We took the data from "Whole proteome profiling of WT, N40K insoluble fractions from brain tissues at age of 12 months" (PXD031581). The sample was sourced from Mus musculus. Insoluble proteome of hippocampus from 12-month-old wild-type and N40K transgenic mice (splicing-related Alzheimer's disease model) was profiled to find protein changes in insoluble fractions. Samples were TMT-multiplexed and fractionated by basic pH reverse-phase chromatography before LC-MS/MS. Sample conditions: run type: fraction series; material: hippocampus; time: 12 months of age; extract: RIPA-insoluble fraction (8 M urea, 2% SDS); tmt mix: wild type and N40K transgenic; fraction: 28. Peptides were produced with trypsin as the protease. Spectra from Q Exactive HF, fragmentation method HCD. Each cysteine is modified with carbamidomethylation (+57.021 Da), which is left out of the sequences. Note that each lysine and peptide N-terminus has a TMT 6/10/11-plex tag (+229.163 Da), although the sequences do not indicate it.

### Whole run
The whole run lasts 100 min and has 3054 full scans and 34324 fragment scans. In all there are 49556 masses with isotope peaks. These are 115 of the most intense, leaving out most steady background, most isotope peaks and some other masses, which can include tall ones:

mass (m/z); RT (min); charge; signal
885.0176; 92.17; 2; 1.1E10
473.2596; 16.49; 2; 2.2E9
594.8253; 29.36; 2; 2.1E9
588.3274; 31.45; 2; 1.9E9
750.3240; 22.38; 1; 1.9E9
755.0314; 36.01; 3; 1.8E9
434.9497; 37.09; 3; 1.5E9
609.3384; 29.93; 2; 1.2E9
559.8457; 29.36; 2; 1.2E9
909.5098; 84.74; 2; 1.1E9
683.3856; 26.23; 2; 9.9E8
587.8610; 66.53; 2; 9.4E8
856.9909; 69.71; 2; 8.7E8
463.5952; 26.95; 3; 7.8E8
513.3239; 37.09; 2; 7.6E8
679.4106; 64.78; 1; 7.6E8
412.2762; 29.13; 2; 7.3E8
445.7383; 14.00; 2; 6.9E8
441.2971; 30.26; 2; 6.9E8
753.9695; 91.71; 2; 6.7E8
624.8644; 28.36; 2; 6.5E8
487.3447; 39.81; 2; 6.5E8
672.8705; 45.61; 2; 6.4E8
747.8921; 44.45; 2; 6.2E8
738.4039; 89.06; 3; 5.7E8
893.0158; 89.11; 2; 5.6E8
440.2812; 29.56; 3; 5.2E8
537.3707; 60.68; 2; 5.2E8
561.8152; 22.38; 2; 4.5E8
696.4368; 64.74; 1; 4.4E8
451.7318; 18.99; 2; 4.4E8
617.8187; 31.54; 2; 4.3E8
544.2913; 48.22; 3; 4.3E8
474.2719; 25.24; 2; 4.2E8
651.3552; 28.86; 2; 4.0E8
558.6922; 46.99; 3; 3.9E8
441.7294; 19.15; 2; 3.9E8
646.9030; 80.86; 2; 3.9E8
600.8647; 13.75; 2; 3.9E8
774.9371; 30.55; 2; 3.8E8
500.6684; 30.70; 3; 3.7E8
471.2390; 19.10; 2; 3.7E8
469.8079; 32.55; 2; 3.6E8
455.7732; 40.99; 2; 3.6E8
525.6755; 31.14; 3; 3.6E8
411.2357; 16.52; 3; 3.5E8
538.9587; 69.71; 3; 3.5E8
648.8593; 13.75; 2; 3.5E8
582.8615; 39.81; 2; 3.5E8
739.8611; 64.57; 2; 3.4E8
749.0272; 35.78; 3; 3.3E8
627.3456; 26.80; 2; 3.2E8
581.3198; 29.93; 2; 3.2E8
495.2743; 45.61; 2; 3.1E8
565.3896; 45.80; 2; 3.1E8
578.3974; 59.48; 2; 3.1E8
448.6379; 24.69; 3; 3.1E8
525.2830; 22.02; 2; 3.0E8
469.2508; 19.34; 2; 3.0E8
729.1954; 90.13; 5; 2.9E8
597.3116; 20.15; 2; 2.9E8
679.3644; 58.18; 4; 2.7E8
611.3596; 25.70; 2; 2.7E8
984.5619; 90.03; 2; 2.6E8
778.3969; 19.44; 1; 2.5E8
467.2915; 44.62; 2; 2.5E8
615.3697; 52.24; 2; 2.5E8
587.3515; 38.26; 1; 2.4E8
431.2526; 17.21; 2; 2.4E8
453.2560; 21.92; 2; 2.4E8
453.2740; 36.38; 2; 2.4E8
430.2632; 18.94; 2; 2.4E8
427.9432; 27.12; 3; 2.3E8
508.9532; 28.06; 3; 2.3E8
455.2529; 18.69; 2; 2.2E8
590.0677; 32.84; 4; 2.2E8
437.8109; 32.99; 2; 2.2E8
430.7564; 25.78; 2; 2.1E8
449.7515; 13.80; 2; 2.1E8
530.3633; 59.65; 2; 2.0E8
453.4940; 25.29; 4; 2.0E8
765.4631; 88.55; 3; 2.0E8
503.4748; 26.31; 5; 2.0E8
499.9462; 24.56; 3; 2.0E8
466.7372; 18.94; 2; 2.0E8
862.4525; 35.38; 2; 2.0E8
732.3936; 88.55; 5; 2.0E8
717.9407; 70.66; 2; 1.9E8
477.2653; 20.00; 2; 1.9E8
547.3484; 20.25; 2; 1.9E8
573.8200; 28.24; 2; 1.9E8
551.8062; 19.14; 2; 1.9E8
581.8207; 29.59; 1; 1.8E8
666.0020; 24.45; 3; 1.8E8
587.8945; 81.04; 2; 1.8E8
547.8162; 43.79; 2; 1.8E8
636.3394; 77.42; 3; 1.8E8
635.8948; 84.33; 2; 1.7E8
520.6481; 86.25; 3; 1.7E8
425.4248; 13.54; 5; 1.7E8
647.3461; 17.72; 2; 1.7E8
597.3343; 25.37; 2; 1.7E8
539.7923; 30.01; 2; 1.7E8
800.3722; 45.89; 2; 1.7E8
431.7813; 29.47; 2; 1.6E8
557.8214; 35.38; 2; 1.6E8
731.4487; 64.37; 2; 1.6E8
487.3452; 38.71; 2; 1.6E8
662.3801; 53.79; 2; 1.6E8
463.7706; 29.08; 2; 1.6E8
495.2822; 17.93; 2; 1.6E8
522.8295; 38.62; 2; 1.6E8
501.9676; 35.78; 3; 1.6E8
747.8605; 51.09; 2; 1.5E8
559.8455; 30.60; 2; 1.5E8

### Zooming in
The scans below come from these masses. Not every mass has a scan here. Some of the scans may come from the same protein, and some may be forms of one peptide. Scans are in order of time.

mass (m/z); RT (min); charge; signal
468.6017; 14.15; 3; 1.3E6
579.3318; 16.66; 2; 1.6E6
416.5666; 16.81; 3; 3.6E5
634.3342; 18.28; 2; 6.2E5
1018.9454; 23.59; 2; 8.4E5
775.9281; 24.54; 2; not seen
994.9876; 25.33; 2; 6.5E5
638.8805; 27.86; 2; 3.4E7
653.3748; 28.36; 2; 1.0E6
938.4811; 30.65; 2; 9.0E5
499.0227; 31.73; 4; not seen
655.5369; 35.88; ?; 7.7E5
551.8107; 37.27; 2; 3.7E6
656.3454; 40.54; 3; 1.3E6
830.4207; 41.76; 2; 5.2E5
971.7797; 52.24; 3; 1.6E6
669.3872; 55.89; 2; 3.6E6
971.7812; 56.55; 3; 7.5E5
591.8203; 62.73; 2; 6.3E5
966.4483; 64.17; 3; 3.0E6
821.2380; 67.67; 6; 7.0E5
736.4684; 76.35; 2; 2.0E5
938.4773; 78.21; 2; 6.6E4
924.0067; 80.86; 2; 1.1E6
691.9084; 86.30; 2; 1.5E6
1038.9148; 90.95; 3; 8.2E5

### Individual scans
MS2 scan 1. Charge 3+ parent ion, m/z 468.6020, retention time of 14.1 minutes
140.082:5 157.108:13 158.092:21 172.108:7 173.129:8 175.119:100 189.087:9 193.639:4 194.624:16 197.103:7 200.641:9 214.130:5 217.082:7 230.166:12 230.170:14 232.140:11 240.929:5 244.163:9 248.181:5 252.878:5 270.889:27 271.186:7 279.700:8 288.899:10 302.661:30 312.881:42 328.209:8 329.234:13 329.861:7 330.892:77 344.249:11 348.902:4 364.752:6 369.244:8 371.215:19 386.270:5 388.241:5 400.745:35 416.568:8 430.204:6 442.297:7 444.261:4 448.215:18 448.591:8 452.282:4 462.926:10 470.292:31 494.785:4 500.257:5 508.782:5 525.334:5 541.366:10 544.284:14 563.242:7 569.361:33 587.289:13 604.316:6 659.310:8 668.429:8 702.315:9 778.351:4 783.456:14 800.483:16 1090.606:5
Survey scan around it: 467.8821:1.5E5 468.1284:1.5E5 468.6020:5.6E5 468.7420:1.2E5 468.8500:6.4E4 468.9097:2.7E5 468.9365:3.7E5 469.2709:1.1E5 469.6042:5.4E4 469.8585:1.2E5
Leading candidate: RTVVDSEGRR (prob. 99%)
Annotated peaks: 175.119 (y1); 388.241 (y3); 194.624 (y3^2); 604.316 (y5); 302.661 (y5^2); 386.270 (b1); 193.639 (b1^2); 244.163 (b2^2); 800.483 (b5); 400.745 (b5^2); 444.261 (b6^2); 508.782 (b7^2); 157.108 (y1-18); 158.092 (y1-17); 371.215 (y3-17); 500.257 (y4-17); 587.289 (y5-17); 702.315 (y6-17); 470.292 (b2-17); 569.361 (b3-17); 668.429 (b4-17); 783.456 (b5-17); 462.926 (precursor-17^3); 189.087 (internal SE-28); 214.130 (internal GR); 217.082 (internal SE); 430.204 (internal SEGR); 230.170 (whole tag)

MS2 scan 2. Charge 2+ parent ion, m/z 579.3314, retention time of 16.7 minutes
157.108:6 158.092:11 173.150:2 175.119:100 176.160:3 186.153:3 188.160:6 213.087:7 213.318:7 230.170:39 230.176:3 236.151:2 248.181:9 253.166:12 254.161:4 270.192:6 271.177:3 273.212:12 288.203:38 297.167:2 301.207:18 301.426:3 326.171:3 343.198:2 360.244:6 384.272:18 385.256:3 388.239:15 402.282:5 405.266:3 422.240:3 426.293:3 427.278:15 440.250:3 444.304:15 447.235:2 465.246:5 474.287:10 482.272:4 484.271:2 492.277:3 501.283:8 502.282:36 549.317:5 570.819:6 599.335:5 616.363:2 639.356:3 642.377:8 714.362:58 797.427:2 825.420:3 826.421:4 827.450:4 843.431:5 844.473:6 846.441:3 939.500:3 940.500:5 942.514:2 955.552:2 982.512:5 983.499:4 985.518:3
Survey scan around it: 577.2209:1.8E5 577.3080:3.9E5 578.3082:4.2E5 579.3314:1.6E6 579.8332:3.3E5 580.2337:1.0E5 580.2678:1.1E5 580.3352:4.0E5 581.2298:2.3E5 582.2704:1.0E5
Leading candidate: ASNPDLRR (prob. 99%)
Annotated peaks: 175.119 (y1); 444.304 (y3); 301.207 (b1); 388.239 (b2); 502.282 (b3); 599.335 (b4); 714.362 (b5); 827.450 (b6); 492.277 (b7^2); 157.108 (y1-18); 158.092 (y1-17); 426.293 (y3-18); 427.278 (y3-17); 639.356 (y5-17); 484.271 (b3-18); 273.212 (a1); 360.244 (a2); 474.287 (a3); 570.819 (precursor-17^2); 213.087 (internal PD); 270.192 (internal LR); 326.171 (internal PDL); 482.272 (internal PDLR); 230.170 (whole tag)

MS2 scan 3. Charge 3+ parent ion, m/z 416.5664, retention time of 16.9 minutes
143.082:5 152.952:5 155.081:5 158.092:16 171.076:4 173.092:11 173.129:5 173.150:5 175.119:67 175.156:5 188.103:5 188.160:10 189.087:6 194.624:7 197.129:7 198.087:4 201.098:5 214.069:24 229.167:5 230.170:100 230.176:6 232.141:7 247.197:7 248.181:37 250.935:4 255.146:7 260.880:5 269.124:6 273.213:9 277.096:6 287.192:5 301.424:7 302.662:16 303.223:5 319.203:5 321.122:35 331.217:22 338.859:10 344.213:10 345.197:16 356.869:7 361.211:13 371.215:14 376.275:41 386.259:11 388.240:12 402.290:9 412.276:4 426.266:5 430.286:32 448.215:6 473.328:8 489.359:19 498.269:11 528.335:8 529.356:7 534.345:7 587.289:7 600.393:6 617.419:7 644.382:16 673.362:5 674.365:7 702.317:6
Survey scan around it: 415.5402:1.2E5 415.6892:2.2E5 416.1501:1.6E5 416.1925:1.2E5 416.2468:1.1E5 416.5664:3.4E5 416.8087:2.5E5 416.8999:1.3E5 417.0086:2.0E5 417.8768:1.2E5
Against scan 1, this peptide measures about 156.11 Da lighter. Shared peaks include that scan's y1, y3, y3^2 and y5^2. Moved by the same mass: that scan's b5 to 644.382 (b4 here).
Leading candidate: TVVDSEGRR (prob. 90%)
Annotated peaks: 175.119 (y1); 388.240 (y3); 194.624 (y3^2); 302.662 (y5^2); 331.217 (b1); 430.286 (b2); 529.356 (b3); 644.382 (b4); 158.092 (y1-17); 371.215 (y3-17); 587.289 (y5-17); 702.317 (y6-17); 412.276 (b2-18); 303.223 (a1); 402.290 (a2); 230.170 (whole tag)

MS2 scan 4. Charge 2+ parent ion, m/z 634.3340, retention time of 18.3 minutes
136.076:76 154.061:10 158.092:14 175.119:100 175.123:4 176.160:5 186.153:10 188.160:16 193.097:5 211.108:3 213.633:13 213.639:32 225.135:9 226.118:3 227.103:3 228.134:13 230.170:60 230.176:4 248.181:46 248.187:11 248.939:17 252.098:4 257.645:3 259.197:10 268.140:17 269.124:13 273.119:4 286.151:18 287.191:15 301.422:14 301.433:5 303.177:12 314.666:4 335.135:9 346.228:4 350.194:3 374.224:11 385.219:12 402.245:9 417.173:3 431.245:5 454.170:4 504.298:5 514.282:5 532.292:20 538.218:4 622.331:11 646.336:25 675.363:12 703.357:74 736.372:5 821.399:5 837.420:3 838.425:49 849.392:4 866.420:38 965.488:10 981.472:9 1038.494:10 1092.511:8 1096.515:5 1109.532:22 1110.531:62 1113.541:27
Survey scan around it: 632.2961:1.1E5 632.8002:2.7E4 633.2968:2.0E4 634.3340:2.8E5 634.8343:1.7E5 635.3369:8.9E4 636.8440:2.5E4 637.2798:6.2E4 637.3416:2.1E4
Leading candidate: GSGTNGYVQR (prob. 99%)
Annotated peaks: 175.119 (y1); 303.177 (y2); 402.245 (y3); 622.331 (y5); 736.372 (y6); 837.420 (y7); 981.472 (y9); 287.191 (b1); 374.224 (b2); 431.245 (b3); 532.292 (b4); 646.336 (b5); 703.357 (b6); 866.420 (b7); 965.488 (b8); 158.092 (y1-17); 286.151 (y2-17); 385.219 (y3-17); 514.282 (b4-18); 849.392 (b7-17); 259.197 (a1); 346.228 (a2); 504.298 (a4); 675.363 (a6); 838.425 (a7); 228.134 (internal VQ); 273.119 (internal GTN); 335.135 (internal NGY); 136.076 (immonium Y); 230.170 (whole tag)

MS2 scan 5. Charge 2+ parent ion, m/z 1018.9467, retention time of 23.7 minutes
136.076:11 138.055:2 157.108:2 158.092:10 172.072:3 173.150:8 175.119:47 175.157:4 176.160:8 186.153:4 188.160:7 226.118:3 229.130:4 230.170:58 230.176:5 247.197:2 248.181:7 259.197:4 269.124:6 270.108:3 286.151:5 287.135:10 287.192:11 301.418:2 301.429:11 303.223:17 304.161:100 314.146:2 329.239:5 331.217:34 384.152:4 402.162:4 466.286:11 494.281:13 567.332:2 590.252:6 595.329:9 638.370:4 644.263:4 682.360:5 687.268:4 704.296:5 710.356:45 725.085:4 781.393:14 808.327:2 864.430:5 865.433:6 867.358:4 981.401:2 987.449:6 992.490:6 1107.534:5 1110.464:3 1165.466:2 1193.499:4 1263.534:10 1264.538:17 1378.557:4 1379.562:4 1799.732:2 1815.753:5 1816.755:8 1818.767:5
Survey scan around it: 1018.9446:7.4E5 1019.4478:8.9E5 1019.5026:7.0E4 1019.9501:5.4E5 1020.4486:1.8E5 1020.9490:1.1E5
Leading candidate: TYTDAM(+15.99)QNYNGNDER (prob. 99%)
Annotated peaks: 175.119 (y1); 304.161 (y2); 590.252 (y5); 704.296 (y6); 867.358 (y7); 981.401 (y8); 331.217 (b1); 494.281 (b2); 595.329 (b3); 710.356 (b4); 781.393 (b5); 157.108 (y1-18); 158.092 (y1-17); 286.151 (y2-18); 287.135 (y2-17); 402.162 (y3-17); 687.268 (y6-17); 1263.534 (y11-64); 1378.557 (y12-64); 864.430 (b6-64); 992.490 (b7-64); 303.223 (a1); 466.286 (a2); 567.332 (a3); 682.360 (a4); 172.072 (internal NG); 136.076 (immonium Y); 230.170 (whole tag); 1379.562 (y12-64 isotope)

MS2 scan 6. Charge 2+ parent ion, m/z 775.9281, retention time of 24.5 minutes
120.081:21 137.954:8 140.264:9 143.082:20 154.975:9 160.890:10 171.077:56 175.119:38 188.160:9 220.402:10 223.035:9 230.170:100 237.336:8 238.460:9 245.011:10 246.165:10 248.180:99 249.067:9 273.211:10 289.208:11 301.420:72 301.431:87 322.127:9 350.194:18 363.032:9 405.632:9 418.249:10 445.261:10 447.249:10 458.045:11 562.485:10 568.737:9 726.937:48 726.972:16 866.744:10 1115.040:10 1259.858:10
Leading candidate: not identified

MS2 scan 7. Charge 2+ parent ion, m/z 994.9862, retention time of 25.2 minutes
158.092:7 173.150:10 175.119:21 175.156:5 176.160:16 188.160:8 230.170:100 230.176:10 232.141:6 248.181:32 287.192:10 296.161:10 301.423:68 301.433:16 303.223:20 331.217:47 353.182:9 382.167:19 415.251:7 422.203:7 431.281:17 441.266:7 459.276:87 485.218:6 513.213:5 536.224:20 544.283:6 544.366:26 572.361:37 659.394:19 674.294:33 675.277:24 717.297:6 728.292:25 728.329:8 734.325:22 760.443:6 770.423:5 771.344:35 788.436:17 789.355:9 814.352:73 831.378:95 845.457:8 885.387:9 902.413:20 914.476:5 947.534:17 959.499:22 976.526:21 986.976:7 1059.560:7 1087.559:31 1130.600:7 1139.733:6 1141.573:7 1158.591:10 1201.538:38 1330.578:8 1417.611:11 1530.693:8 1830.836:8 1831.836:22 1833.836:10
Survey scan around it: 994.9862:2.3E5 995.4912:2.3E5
Leading candidate: TQLSEGNQAPPTGCSGR (prob. 99%)
Annotated peaks: 175.119 (y1); 232.141 (y2); 536.224 (y5); 734.325 (y7); 831.378 (y8); 902.413 (y9); 1201.538 (y12); 1330.578 (y13); 1417.611 (y14); 1530.693 (y15); 331.217 (b1); 459.276 (b2); 572.361 (b3); 659.394 (b4); 788.436 (b5); 845.457 (b6); 959.499 (b7); 1087.559 (b8); 1158.591 (b9); 158.092 (y1-17); 717.297 (y7-17); 814.352 (y8-17); 885.387 (y9-17); 441.266 (b2-18); 770.423 (b5-18); 1141.573 (b9-17); 303.223 (a1); 431.281 (a2); 544.366 (a3); 760.443 (a5); 1059.560 (a8); 1130.600 (a9); 296.161 (internal PPT); 353.182 (internal PPTG); 513.213 (internal PPTGC); 230.170 (whole tag)

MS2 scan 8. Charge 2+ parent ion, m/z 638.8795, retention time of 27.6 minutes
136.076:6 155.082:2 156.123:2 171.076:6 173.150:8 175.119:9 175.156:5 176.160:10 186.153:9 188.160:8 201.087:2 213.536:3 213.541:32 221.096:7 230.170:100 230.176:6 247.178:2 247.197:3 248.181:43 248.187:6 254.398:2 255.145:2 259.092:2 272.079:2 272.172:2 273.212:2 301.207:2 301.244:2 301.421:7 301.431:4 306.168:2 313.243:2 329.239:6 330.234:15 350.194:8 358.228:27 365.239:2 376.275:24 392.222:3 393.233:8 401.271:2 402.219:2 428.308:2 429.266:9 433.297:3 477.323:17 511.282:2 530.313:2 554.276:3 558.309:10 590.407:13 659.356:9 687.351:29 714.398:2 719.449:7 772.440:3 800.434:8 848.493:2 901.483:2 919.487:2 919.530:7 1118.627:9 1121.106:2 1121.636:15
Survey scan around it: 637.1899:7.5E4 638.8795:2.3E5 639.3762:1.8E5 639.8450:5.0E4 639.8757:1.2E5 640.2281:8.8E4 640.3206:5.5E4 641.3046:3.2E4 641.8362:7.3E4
Leading candidate: QAEEITK (prob. 99%)
Annotated peaks: 376.275 (y1); 477.323 (y2); 590.407 (y3); 719.449 (y4); 848.493 (y5); 919.530 (y6); 358.228 (b1); 429.266 (b2); 558.309 (b3); 687.351 (b4); 800.434 (b5); 901.483 (b6); 330.234 (a1); 401.271 (a2); 530.313 (a3); 659.356 (a4); 772.440 (a5); 230.170 (whole tag)

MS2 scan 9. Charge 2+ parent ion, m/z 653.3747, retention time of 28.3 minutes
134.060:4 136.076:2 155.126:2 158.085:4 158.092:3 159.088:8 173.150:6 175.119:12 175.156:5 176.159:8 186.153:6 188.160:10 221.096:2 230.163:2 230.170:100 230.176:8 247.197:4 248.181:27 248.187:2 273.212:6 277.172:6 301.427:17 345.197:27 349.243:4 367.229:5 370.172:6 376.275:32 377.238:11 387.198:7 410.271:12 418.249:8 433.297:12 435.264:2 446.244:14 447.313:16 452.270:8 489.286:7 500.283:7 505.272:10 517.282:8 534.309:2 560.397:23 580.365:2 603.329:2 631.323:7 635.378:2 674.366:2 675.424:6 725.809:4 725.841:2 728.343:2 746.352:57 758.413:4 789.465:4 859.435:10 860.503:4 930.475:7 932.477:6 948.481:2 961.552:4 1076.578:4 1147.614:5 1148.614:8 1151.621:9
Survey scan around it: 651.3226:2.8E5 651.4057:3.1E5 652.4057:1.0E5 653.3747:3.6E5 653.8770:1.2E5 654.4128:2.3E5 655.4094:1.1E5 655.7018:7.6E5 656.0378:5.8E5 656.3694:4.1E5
Leading candidate: DTANDLAK (prob. 99%)
Annotated peaks: 376.275 (y1); 447.313 (y2); 560.397 (y3); 675.424 (y4); 789.465 (y5); 860.503 (y6); 961.552 (y7); 345.197 (b1); 446.244 (b2); 517.282 (b3); 631.323 (b4); 746.352 (b5); 859.435 (b6); 930.475 (b7); 728.343 (b5-18); 418.249 (a2); 489.286 (a3); 603.329 (a4); 230.170 (whole tag)

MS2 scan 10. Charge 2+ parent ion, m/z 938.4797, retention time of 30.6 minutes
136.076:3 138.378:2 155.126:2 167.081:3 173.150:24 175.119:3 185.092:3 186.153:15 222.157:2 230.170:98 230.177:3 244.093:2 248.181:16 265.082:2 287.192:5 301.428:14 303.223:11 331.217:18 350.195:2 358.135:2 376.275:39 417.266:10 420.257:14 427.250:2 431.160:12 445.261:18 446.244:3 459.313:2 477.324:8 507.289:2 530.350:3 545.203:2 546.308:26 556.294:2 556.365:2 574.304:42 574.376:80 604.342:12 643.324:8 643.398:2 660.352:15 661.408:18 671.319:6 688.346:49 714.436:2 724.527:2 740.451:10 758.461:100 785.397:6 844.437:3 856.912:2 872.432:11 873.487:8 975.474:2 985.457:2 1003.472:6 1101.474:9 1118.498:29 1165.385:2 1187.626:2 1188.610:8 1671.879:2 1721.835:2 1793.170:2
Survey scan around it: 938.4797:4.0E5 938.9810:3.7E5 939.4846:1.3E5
Leading candidate: TNENPSMDPSPTK (prob. 99%)
Annotated peaks: 376.275 (y1); 477.324 (y2); 574.376 (y3); 661.408 (y4); 758.461 (y5); 873.487 (y6); 1188.610 (y9); 331.217 (b1); 445.261 (b2); 574.304 (b3); 688.346 (b4); 785.397 (b5); 872.432 (b6); 1003.472 (b7); 1118.498 (b8); 459.313 (y2-18); 556.365 (y3-18); 643.398 (y4-18); 740.451 (y5-18); 643.324 (y10-17^2); 427.250 (b2-18); 556.294 (b3-18); 671.319 (b4-17); 985.457 (b7-18); 1101.474 (b8-17); 303.223 (a1); 417.266 (a2); 546.308 (a3); 660.352 (a4); 844.437 (a6); 975.474 (a7); 167.081 (internal PS-18); 185.092 (internal PS); 244.093 (internal NE); 358.135 (internal NEN); 431.160 (internal PSMD); 230.170 (whole tag)

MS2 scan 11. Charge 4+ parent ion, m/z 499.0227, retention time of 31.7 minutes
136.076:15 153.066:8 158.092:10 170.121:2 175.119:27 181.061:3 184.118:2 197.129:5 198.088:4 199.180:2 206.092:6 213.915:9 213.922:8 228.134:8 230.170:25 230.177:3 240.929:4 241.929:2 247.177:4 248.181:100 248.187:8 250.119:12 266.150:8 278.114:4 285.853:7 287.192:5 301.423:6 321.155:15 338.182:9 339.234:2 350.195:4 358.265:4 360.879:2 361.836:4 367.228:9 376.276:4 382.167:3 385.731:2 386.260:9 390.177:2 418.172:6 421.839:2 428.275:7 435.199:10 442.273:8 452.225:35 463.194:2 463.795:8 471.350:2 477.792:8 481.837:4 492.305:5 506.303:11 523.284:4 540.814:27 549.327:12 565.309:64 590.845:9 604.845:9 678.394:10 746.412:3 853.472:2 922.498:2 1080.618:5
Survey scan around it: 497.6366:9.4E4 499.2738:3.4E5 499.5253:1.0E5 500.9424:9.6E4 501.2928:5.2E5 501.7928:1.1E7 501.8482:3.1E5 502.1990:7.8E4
Leading candidate: unknown

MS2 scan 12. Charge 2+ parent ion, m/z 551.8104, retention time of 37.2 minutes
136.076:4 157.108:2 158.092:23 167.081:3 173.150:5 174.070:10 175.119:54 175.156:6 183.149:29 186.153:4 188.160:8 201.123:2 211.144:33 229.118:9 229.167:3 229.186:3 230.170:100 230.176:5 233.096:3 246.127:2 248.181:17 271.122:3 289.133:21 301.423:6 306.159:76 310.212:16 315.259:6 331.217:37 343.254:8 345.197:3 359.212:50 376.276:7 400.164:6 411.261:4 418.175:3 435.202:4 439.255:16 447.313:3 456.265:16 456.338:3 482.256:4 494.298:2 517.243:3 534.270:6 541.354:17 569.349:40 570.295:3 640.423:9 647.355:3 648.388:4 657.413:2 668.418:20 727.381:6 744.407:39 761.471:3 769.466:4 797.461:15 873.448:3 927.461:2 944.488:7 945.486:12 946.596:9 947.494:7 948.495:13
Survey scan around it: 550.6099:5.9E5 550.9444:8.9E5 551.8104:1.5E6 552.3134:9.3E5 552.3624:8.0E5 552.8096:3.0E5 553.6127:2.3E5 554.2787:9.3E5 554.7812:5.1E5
Leading candidate: EPIVEMR (prob. 99%)
Annotated peaks: 175.119 (y1); 306.159 (y2); 435.202 (y3); 534.270 (y4); 647.355 (y5); 744.407 (y6); 359.212 (b1); 456.265 (b2); 569.349 (b3); 668.418 (b4); 797.461 (b5); 157.108 (y1-18); 158.092 (y1-17); 289.133 (y2-17); 418.175 (y3-17); 517.243 (y4-17); 727.381 (y6-17); 331.217 (a1); 541.354 (a3); 640.423 (a4); 769.466 (a5); 183.149 (internal PI-28); 201.123 (internal VE-28); 211.144 (internal PI); 229.118 (internal VE); 310.212 (internal PIV); 439.255 (internal PIVE); 570.295 (internal PIVEM); 230.170 (whole tag)

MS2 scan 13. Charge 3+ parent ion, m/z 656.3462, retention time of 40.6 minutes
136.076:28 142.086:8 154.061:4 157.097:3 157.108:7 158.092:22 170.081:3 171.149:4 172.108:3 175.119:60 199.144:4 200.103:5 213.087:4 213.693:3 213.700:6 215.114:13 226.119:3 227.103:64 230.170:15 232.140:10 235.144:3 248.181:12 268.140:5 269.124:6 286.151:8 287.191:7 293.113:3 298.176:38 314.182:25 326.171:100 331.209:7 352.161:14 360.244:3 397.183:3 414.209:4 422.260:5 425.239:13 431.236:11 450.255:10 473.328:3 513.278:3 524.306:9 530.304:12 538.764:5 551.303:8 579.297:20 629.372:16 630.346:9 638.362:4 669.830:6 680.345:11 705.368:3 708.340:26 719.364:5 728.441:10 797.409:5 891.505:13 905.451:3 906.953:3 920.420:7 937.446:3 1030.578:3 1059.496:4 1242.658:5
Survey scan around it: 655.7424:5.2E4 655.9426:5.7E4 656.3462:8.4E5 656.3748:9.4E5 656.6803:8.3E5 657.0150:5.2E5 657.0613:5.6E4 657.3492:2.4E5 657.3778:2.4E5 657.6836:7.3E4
Leading candidate: GYEEPDRYVVVGAQR (prob. 99%)
Annotated peaks: 175.119 (y1); 431.236 (y4); 530.304 (y5); 629.372 (y6); 728.441 (y7); 891.505 (y8); 524.306 (y9^2); 630.346 (y11^2); 287.191 (b1); 450.255 (b2); 579.297 (b3); 708.340 (b4); 920.420 (b6); 538.764 (b7^2); 669.830 (b9^2); 719.364 (b10^2); 797.409 (b12^2); 157.108 (y1-18); 158.092 (y1-17); 286.151 (y2-17); 414.209 (y4-17); 513.278 (y5-17); 1030.578 (y9-17); 1242.658 (y11-17); 1059.496 (b7-17); 422.260 (a2); 551.303 (a3); 680.345 (a4); 157.097 (internal VG); 171.149 (internal VV-28); 172.108 (internal AQ-28); 199.144 (internal VV); 200.103 (internal AQ); 213.087 (internal PD); 227.103 (internal EP); 293.113 (internal YE); 136.076 (immonium Y); 230.170 (whole tag)

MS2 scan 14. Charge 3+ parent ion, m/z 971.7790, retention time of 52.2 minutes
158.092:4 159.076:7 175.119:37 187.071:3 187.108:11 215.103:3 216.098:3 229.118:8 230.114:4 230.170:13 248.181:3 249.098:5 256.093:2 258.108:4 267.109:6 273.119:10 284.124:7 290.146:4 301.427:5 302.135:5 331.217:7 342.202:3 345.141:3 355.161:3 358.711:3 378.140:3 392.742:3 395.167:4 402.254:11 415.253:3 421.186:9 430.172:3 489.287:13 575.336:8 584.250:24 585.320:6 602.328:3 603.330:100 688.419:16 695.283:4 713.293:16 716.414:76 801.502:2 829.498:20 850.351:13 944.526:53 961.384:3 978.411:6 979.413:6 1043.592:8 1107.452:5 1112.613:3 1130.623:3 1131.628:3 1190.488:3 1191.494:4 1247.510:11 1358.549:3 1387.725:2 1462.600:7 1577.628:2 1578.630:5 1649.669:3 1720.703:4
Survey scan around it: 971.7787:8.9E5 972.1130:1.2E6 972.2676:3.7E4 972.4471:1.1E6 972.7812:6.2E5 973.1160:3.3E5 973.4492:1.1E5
Leading candidate: TASNIIDVSAADSQGM(+15.99)EQHEYMDR (prob. 99%)
Annotated peaks: 175.119 (y1); 290.146 (y2); 421.186 (y3); 584.250 (y4); 713.293 (y5); 850.351 (y6); 978.411 (y7); 1107.452 (y8); 331.217 (b1); 402.254 (b2); 489.287 (b3); 603.330 (b4); 716.414 (b5); 829.498 (b6); 944.526 (b7); 1043.592 (b8); 1130.623 (b9); 1387.725 (b12); 158.092 (y1-17); 273.119 (y2-17); 695.283 (y5-18); 961.384 (y7-17); 1190.488 (y9-64); 1247.510 (y10-64); 1462.600 (y12-64); 1577.628 (y13-64); 585.320 (b4-18); 1112.613 (b9-18); 575.336 (a4); 688.419 (a5); 801.502 (a6); 159.076 (internal AS); 187.071 (internal AD); 187.108 (internal VS); 215.103 (internal DV); 216.098 (internal SQ); 229.118 (internal ID); 230.114 (internal SAA); 249.098 (internal HE-18); 258.108 (internal EQ); 267.109 (internal HE); 284.124 (internal DVS-18); 302.135 (internal DVS); 342.202 (internal IID); 345.141 (internal SAAD); 395.167 (internal EQH); 430.172 (internal HEY); 230.170 (whole tag); 979.413 (y7 isotope); 1131.628 (b9 isotope); 1191.494 (y9-64 isotope)

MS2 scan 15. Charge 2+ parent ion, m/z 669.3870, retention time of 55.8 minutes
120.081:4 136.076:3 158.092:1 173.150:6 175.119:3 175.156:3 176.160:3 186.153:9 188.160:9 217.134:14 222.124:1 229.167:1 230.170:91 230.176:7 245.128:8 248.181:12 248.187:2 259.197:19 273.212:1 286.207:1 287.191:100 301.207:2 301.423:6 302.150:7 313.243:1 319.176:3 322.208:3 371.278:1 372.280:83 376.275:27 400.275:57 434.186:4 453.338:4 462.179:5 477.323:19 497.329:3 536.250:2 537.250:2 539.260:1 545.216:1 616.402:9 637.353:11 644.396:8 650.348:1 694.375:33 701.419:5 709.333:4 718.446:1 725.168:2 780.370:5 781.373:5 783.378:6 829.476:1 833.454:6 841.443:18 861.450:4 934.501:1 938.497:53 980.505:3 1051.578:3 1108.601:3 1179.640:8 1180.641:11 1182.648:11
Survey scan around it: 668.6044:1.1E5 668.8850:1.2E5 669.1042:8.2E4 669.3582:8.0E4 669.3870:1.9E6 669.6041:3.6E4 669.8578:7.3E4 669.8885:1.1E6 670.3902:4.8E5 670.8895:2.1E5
Leading candidate: GLPFGCTK (prob. 99%)
Annotated peaks: 376.275 (y1); 477.323 (y2); 637.353 (y3); 694.375 (y4); 841.443 (y5); 938.497 (y6); 1051.578 (y7); 287.191 (b1); 400.275 (b2); 497.329 (b3); 644.396 (b4); 701.419 (b5); 861.450 (b6); 259.197 (a1); 372.280 (a2); 616.402 (a4); 833.454 (a6); 217.134 (internal PF-28); 245.128 (internal PF); 302.150 (internal PFG); 462.179 (internal PFGC); 120.081 (immonium F); 230.170 (whole tag)

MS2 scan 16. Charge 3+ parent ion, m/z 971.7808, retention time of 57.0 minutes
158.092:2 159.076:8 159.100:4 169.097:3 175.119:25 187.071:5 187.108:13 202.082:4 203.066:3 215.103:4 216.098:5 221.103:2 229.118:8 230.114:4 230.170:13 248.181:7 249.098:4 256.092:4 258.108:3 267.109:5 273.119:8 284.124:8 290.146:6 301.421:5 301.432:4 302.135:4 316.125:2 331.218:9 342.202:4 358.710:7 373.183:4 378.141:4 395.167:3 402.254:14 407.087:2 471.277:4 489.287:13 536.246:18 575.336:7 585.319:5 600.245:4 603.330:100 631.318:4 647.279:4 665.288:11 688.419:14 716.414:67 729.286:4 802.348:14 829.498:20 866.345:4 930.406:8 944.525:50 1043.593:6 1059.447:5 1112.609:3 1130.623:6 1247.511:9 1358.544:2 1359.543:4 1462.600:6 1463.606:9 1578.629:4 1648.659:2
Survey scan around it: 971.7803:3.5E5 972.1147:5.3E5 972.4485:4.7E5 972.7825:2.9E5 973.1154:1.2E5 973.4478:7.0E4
Same precursor as scan 14, but 5 min later. A modification may sit on another residue here, which would move the fragments between the two sites. Recurring here: scan 14's b4, b5, b6, b7, b8, b9, y1 and y2.
Leading candidate: TASNIIDVSAADSQGMEQHEYM(+15.99)DR (prob. 99%)
Annotated peaks: 175.119 (y1); 290.146 (y2); 600.245 (y4); 729.286 (y5); 866.345 (y6); 331.218 (b1); 402.254 (b2); 489.287 (b3); 603.330 (b4); 716.414 (b5); 829.498 (b6); 944.525 (b7); 1043.593 (b8); 1130.623 (b9); 158.092 (y1-17); 273.119 (y2-17); 373.183 (y3-64); 536.246 (y4-64); 665.288 (y5-64); 802.348 (y6-64); 930.406 (y7-64); 1059.447 (y8-64); 1247.511 (y10-64); 1462.600 (y12-64); 1648.659 (y14-64); 471.277 (b3-18); 585.319 (b4-18); 1112.609 (b9-18); 575.336 (a4); 688.419 (a5); 159.076 (internal AS); 169.097 (internal VS-18); 187.071 (internal AD); 187.108 (internal VS); 202.082 (internal SN); 203.066 (internal DS); 215.103 (internal DV); 216.098 (internal SQ); 229.118 (internal ID); 230.114 (internal SAA); 249.098 (internal HE-18); 258.108 (internal EQ); 267.109 (internal HE); 284.124 (internal DVS-18); 302.135 (internal DVS); 342.202 (internal IID); 395.167 (internal EQH); 230.170 (whole tag); 1463.606 (y12-64 isotope)

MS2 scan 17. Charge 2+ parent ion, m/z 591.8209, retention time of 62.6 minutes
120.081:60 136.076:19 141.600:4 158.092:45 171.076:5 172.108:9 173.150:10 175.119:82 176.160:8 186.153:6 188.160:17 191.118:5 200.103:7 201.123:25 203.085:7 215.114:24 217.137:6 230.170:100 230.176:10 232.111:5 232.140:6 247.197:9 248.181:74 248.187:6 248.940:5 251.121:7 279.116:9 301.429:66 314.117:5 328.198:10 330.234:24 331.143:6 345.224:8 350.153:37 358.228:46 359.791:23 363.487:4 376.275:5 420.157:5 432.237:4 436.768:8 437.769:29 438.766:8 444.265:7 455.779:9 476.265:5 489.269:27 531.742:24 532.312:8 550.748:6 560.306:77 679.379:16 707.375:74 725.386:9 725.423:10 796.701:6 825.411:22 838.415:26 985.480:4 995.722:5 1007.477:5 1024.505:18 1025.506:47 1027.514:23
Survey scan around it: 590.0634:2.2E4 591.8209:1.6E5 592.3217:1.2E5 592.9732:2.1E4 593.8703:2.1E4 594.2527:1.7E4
Leading candidate: QMAFMLGR (prob. 99%)
Annotated peaks: 175.119 (y1); 232.140 (y2); 345.224 (y3); 476.265 (y4); 825.411 (y7); 358.228 (b1); 489.269 (b2); 560.306 (b3); 707.375 (b4); 838.415 (b5); 158.092 (y1-17); 215.114 (y2-17); 328.198 (y3-17); 330.234 (a1); 532.312 (a3); 679.379 (a4); 203.085 (internal MA); 251.121 (internal FM-28); 279.116 (internal FM); 350.153 (internal MAF); 120.081 (immonium F); 230.170 (whole tag)

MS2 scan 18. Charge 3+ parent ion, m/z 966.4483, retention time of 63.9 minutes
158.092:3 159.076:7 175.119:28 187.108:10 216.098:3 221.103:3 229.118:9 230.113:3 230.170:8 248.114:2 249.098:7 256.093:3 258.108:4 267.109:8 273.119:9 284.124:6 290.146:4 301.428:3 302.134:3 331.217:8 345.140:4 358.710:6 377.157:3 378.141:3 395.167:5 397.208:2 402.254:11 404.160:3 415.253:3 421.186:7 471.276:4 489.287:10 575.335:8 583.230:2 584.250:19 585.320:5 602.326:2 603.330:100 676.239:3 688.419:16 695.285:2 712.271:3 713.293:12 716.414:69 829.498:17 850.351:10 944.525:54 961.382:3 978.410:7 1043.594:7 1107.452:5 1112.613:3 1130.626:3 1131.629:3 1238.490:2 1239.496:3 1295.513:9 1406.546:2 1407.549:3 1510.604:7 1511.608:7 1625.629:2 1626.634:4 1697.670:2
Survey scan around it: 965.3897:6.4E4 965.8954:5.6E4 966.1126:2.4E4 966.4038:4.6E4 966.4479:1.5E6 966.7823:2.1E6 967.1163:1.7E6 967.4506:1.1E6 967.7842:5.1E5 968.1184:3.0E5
Compared with scan 14, this peptide measures about 15.99 Da lighter. Shared peaks include that scan's y1, y2, y3, y4, y5, y6, y7 and y8.
Leading candidate: TASNIIDVSAADSQGMEQHEYMDR (prob. 99%)
Annotated peaks: 175.119 (y1); 290.146 (y2); 421.186 (y3); 584.250 (y4); 713.293 (y5); 850.351 (y6); 978.410 (y7); 1107.452 (y8); 1238.490 (y9); 1295.513 (y10); 1510.604 (y12); 1625.629 (y13); 331.217 (b1); 402.254 (b2); 489.287 (b3); 603.330 (b4); 716.414 (b5); 829.498 (b6); 944.525 (b7); 1043.594 (b8); 1130.626 (b9); 158.092 (y1-17); 273.119 (y2-17); 404.160 (y3-17); 695.285 (y5-18); 961.382 (y7-17); 1406.546 (y11-17); 471.276 (b3-18); 585.320 (b4-18); 1112.613 (b9-18); 575.335 (a4); 688.419 (a5); 159.076 (internal AS); 187.108 (internal VS); 216.098 (internal SQ); 229.118 (internal ID); 230.113 (internal SAA); 249.098 (internal HE-18); 258.108 (internal EQ); 267.109 (internal HE); 284.124 (internal DVS-18); 302.134 (internal DVS); 345.140 (internal SAAD); 377.157 (internal EQH-18); 395.167 (internal EQH); 230.170 (whole tag); 1131.629 (b9 isotope); 1239.496 (y9 isotope); 1407.549 (y11-17 isotope); 1511.608 (y12 isotope); 1626.634 (y13 isotope)

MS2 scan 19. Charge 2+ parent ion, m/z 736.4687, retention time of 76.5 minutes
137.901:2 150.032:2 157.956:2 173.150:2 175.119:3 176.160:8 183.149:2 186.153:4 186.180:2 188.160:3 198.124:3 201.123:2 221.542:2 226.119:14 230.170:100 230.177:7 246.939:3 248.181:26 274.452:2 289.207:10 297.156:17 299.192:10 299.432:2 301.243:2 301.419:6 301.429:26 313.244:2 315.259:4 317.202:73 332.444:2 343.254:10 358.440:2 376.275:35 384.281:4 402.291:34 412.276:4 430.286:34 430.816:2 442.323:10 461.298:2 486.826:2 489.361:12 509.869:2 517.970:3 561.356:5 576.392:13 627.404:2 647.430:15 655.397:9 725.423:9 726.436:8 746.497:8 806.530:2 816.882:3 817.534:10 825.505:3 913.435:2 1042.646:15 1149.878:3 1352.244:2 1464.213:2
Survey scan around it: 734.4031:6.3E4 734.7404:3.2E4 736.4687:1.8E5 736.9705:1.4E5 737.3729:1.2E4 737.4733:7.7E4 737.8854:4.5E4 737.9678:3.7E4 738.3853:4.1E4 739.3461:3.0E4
Leading candidate: SIPQAVASLK (prob. 99%)
Annotated peaks: 376.275 (y1); 489.361 (y2); 576.392 (y3); 647.430 (y4); 746.497 (y5); 817.534 (y6); 1042.646 (y8); 317.202 (b1); 430.286 (b2); 655.397 (b4); 726.436 (b5); 825.505 (b6); 412.276 (b2-18); 289.207 (a1); 402.291 (a2); 627.404 (a4); 198.124 (internal PQ-28); 201.123 (internal SL); 226.119 (internal PQ); 297.156 (internal PQA); 230.170 (whole tag)

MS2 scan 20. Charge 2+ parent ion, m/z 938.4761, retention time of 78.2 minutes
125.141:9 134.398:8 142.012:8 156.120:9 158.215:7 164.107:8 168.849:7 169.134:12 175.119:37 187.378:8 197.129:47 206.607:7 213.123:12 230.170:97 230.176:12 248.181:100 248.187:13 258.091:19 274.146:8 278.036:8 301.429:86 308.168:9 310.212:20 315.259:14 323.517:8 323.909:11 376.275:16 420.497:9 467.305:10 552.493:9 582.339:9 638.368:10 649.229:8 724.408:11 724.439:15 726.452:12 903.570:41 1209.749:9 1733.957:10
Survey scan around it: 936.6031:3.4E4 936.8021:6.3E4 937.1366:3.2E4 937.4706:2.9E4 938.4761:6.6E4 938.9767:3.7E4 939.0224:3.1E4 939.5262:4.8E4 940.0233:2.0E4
Leading candidate: unassigned

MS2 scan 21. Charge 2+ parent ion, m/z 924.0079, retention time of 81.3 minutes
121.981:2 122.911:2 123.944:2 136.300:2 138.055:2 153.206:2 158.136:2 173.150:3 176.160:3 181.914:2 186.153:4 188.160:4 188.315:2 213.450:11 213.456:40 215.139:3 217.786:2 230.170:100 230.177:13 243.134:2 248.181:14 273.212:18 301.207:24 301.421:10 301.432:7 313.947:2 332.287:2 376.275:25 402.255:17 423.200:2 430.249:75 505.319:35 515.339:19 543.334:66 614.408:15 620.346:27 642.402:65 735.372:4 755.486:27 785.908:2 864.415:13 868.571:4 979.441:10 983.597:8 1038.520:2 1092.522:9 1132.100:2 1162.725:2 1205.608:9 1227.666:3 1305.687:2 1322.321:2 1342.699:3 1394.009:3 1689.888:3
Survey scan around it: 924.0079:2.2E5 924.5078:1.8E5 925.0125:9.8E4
Leading candidate: AELVLIDEDDEK (prob. 99%)
Annotated peaks: 376.275 (y1); 505.319 (y2); 620.346 (y3); 735.372 (y4); 864.415 (y5); 979.441 (y6); 1092.522 (y7); 1205.608 (y8); 301.207 (b1); 430.249 (b2); 543.334 (b3); 642.402 (b4); 755.486 (b5); 868.571 (b6); 983.597 (b7); 1227.666 (b9); 1342.699 (b10); 273.212 (a1); 402.255 (a2); 515.339 (a3); 614.408 (a4); 215.139 (internal EL-28); 243.134 (internal EL); 230.170 (whole tag)

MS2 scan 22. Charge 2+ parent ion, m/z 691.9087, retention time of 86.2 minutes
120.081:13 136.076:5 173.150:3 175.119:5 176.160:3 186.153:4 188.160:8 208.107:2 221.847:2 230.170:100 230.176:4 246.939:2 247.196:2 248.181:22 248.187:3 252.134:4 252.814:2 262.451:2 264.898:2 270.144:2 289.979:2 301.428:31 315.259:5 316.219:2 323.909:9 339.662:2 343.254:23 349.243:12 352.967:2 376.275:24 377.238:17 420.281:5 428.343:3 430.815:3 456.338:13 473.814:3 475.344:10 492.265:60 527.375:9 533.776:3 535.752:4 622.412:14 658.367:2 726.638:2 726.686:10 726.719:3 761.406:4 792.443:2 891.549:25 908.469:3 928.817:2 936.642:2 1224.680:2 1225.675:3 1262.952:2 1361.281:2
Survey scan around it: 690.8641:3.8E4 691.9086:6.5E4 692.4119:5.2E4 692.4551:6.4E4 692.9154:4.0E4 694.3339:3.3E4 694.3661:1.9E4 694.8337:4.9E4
Leading candidate: FDPTAFVK (prob. 95%)
Annotated peaks: 376.275 (y1); 475.344 (y2); 622.412 (y3); 891.549 (y6); 377.238 (b1); 492.265 (b2); 761.406 (b5); 908.469 (b6); 349.243 (a1); 252.134 (internal PTA-18); 270.144 (internal PTA); 120.081 (immonium F); 230.170 (whole tag)

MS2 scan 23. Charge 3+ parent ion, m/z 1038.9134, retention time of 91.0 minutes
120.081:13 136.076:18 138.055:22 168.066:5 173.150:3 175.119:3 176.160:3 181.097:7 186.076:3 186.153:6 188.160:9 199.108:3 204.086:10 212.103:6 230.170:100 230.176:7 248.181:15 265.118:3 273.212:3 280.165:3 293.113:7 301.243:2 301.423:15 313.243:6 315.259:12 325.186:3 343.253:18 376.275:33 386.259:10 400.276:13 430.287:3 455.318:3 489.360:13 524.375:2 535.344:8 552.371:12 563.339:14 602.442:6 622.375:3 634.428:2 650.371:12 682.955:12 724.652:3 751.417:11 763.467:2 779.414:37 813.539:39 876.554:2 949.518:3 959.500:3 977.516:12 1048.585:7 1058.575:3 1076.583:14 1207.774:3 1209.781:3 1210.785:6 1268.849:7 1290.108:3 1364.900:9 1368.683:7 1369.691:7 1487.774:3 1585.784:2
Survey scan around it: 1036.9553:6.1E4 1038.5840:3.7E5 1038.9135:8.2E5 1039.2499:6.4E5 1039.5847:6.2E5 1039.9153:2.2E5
Leading candidate: LGYSEPTVYEFSM(+15.99)PPKPNIIK isolated at M+1 (prob. 99%)
Annotated peaks: 376.275 (y1); 489.360 (y2); 602.442 (y3); 813.539 (y5); 634.428 (y7^2); 1364.900 (y8); 682.955 (y8^2); 343.253 (b1); 400.276 (b2); 563.339 (b3); 650.371 (b4); 779.414 (b5); 977.516 (b7); 1076.583 (b8); 1368.683 (b10); 959.500 (b7-18); 1058.575 (b8-18); 315.259 (a1); 535.344 (a3); 622.375 (a4); 751.417 (a5); 949.518 (a7); 1048.585 (a8); 181.097 (internal PT-18); 199.108 (internal PT); 212.103 (internal PN); 265.118 (internal YE-28); 293.113 (internal YE); 325.186 (internal PNI); 455.318 (internal PK); 552.371 (internal PPK); 763.467 (internal PPKPN); 876.554 (internal PPKPNI); 120.081 (immonium F); 136.076 (immonium Y); 230.170 (whole tag); 1369.691 (b10 isotope)

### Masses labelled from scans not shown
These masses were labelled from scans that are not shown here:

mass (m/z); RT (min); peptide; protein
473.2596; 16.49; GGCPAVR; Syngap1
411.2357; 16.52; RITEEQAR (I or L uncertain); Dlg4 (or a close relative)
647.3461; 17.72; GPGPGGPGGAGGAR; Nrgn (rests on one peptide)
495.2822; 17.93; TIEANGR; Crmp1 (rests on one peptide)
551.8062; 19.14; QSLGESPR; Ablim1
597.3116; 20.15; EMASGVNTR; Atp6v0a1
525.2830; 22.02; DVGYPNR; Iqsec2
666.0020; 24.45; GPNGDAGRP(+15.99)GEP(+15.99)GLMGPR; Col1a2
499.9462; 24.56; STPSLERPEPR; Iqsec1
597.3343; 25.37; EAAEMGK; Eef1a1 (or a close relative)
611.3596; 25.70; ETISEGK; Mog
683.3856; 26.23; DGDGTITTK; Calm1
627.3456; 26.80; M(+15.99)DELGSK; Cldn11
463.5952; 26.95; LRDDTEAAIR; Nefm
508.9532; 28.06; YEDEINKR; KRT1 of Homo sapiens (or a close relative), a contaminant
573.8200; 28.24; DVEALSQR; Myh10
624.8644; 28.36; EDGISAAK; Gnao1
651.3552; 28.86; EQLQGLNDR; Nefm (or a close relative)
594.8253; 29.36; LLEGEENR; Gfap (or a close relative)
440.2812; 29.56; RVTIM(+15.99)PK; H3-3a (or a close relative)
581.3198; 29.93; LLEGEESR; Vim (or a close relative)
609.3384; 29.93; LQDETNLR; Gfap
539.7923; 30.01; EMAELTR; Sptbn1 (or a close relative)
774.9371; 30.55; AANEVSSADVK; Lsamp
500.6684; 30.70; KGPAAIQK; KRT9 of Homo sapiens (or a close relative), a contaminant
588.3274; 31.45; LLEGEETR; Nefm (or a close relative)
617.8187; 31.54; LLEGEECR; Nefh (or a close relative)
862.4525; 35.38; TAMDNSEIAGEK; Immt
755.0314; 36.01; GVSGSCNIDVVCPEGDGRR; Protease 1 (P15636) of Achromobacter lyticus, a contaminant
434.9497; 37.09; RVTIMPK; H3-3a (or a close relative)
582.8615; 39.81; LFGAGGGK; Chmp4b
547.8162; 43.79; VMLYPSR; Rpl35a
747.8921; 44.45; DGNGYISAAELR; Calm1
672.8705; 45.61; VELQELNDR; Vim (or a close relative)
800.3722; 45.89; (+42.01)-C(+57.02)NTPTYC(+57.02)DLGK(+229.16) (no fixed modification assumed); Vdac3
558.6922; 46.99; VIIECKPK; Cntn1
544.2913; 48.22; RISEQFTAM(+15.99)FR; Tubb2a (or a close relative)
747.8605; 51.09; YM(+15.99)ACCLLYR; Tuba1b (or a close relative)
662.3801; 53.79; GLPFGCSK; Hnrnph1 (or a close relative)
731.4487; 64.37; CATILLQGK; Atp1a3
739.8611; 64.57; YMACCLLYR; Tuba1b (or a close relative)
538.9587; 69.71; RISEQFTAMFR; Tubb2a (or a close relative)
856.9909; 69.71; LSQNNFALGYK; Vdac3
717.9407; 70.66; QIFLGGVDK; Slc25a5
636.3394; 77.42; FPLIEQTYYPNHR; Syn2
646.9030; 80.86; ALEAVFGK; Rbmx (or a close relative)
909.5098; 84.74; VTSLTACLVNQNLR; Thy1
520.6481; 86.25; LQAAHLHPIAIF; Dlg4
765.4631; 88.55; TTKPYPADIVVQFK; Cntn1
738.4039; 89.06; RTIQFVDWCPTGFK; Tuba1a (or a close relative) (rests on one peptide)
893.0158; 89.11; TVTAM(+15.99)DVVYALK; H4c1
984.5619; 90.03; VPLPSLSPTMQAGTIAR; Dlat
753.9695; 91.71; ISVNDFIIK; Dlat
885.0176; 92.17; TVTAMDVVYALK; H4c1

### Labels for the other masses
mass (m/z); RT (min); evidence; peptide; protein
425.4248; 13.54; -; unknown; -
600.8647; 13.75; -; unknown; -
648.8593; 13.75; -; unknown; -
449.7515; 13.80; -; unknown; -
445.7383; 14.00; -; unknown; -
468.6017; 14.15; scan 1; RTVVDSEGRR; Hax1
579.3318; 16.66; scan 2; ASNPDLRR; Tnik (or a close relative)
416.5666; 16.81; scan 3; TVVDSEGRR; Hax1
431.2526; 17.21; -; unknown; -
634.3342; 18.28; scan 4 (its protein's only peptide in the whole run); GSGTNGYVQR; Srrm2 (rests on one peptide)
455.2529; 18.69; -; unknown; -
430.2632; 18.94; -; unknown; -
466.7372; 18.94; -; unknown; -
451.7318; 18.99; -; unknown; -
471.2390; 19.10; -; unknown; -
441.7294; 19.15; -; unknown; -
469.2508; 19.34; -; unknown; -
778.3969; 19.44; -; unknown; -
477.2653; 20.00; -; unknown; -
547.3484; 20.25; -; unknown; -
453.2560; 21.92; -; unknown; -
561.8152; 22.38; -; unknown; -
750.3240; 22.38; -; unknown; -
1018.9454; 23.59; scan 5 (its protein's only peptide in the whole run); TYTDAM(+15.99)QNYNGNDER; Tspan7 (rests on one peptide)
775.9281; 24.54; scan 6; unknown; -
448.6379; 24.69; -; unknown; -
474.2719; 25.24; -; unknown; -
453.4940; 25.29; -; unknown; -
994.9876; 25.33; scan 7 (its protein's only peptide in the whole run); TQLSEGNQAPPTGCSGR; Kifc2 (rests on one peptide)
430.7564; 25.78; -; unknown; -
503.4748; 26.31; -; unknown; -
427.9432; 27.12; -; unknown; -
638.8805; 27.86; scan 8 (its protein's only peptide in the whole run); QAEEITK; Gas8 (rests on one peptide)
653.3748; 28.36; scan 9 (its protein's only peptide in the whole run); DTANDLAK; Kctd16 (rests on one peptide)
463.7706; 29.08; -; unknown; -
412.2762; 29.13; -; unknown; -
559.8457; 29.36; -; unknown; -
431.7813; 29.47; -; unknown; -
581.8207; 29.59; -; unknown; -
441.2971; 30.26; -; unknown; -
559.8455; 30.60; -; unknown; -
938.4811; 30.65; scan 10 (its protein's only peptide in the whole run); TNENPSMDPSPTK; Arhgef33 (rests on one peptide)
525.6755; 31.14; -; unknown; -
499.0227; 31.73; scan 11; unknown; -
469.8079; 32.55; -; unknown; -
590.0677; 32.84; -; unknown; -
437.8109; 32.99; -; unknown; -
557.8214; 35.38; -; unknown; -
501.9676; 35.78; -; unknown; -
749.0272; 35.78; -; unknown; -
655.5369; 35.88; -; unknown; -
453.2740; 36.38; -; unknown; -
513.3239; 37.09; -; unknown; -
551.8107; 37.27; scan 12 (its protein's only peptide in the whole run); EPIVEMR; Ncam2 (rests on one peptide)
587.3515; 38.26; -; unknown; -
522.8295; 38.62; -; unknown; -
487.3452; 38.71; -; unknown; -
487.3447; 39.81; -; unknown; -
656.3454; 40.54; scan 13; GYEEPDRYVVVGAQR; Tfrc
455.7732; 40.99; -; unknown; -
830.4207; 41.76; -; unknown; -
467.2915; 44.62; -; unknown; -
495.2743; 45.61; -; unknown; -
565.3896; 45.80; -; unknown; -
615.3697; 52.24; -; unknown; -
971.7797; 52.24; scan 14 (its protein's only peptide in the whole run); TASNIIDVSAADSQGM(+15.99)EQHEYMDR; Lamtor1 (rests on one peptide)
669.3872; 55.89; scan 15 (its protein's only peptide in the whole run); GLPFGCTK; Hnrnpf (rests on one peptide)
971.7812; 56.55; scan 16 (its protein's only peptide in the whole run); TASNIIDVSAADSQGMEQHEYM(+15.99)DR; Lamtor1 (rests on one peptide)
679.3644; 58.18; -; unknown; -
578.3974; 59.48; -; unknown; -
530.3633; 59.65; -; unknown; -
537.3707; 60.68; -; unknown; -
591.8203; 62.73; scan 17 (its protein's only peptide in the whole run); QMAFMLGR; Psmd2 (rests on one peptide)
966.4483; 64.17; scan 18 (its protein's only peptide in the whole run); TASNIIDVSAADSQGMEQHEYMDR; Lamtor1 (rests on one peptide)
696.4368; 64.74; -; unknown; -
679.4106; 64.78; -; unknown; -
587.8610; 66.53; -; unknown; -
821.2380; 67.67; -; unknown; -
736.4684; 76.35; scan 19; SIPQAVASLK; Pikfyve
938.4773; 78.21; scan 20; unknown; -
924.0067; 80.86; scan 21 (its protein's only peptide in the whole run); AELVLIDEDDEK; Pakap (rests on one peptide)
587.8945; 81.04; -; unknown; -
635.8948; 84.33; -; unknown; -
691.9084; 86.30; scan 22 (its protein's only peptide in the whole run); FDPTAFVK; Ccdc61 (rests on one peptide)
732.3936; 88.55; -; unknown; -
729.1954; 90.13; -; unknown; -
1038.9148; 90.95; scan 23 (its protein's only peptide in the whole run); LGYSEPTVYEFSM(+15.99)PPKPNIIK isolated at M+1; Ncam2 (rests on one peptide)

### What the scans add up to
- Scans 1 and 3: 2 peptides of HCLS1-associated protein X-1 (Hax1, O35387). These scans cover residues 228-237 of its 280 residues.
- Scans 12 and 23: 2 peptides of Neural cell adhesion molecule 2 (Ncam2, O35136). These scans cover residues 672-692 and 767-773 of its 837 residues.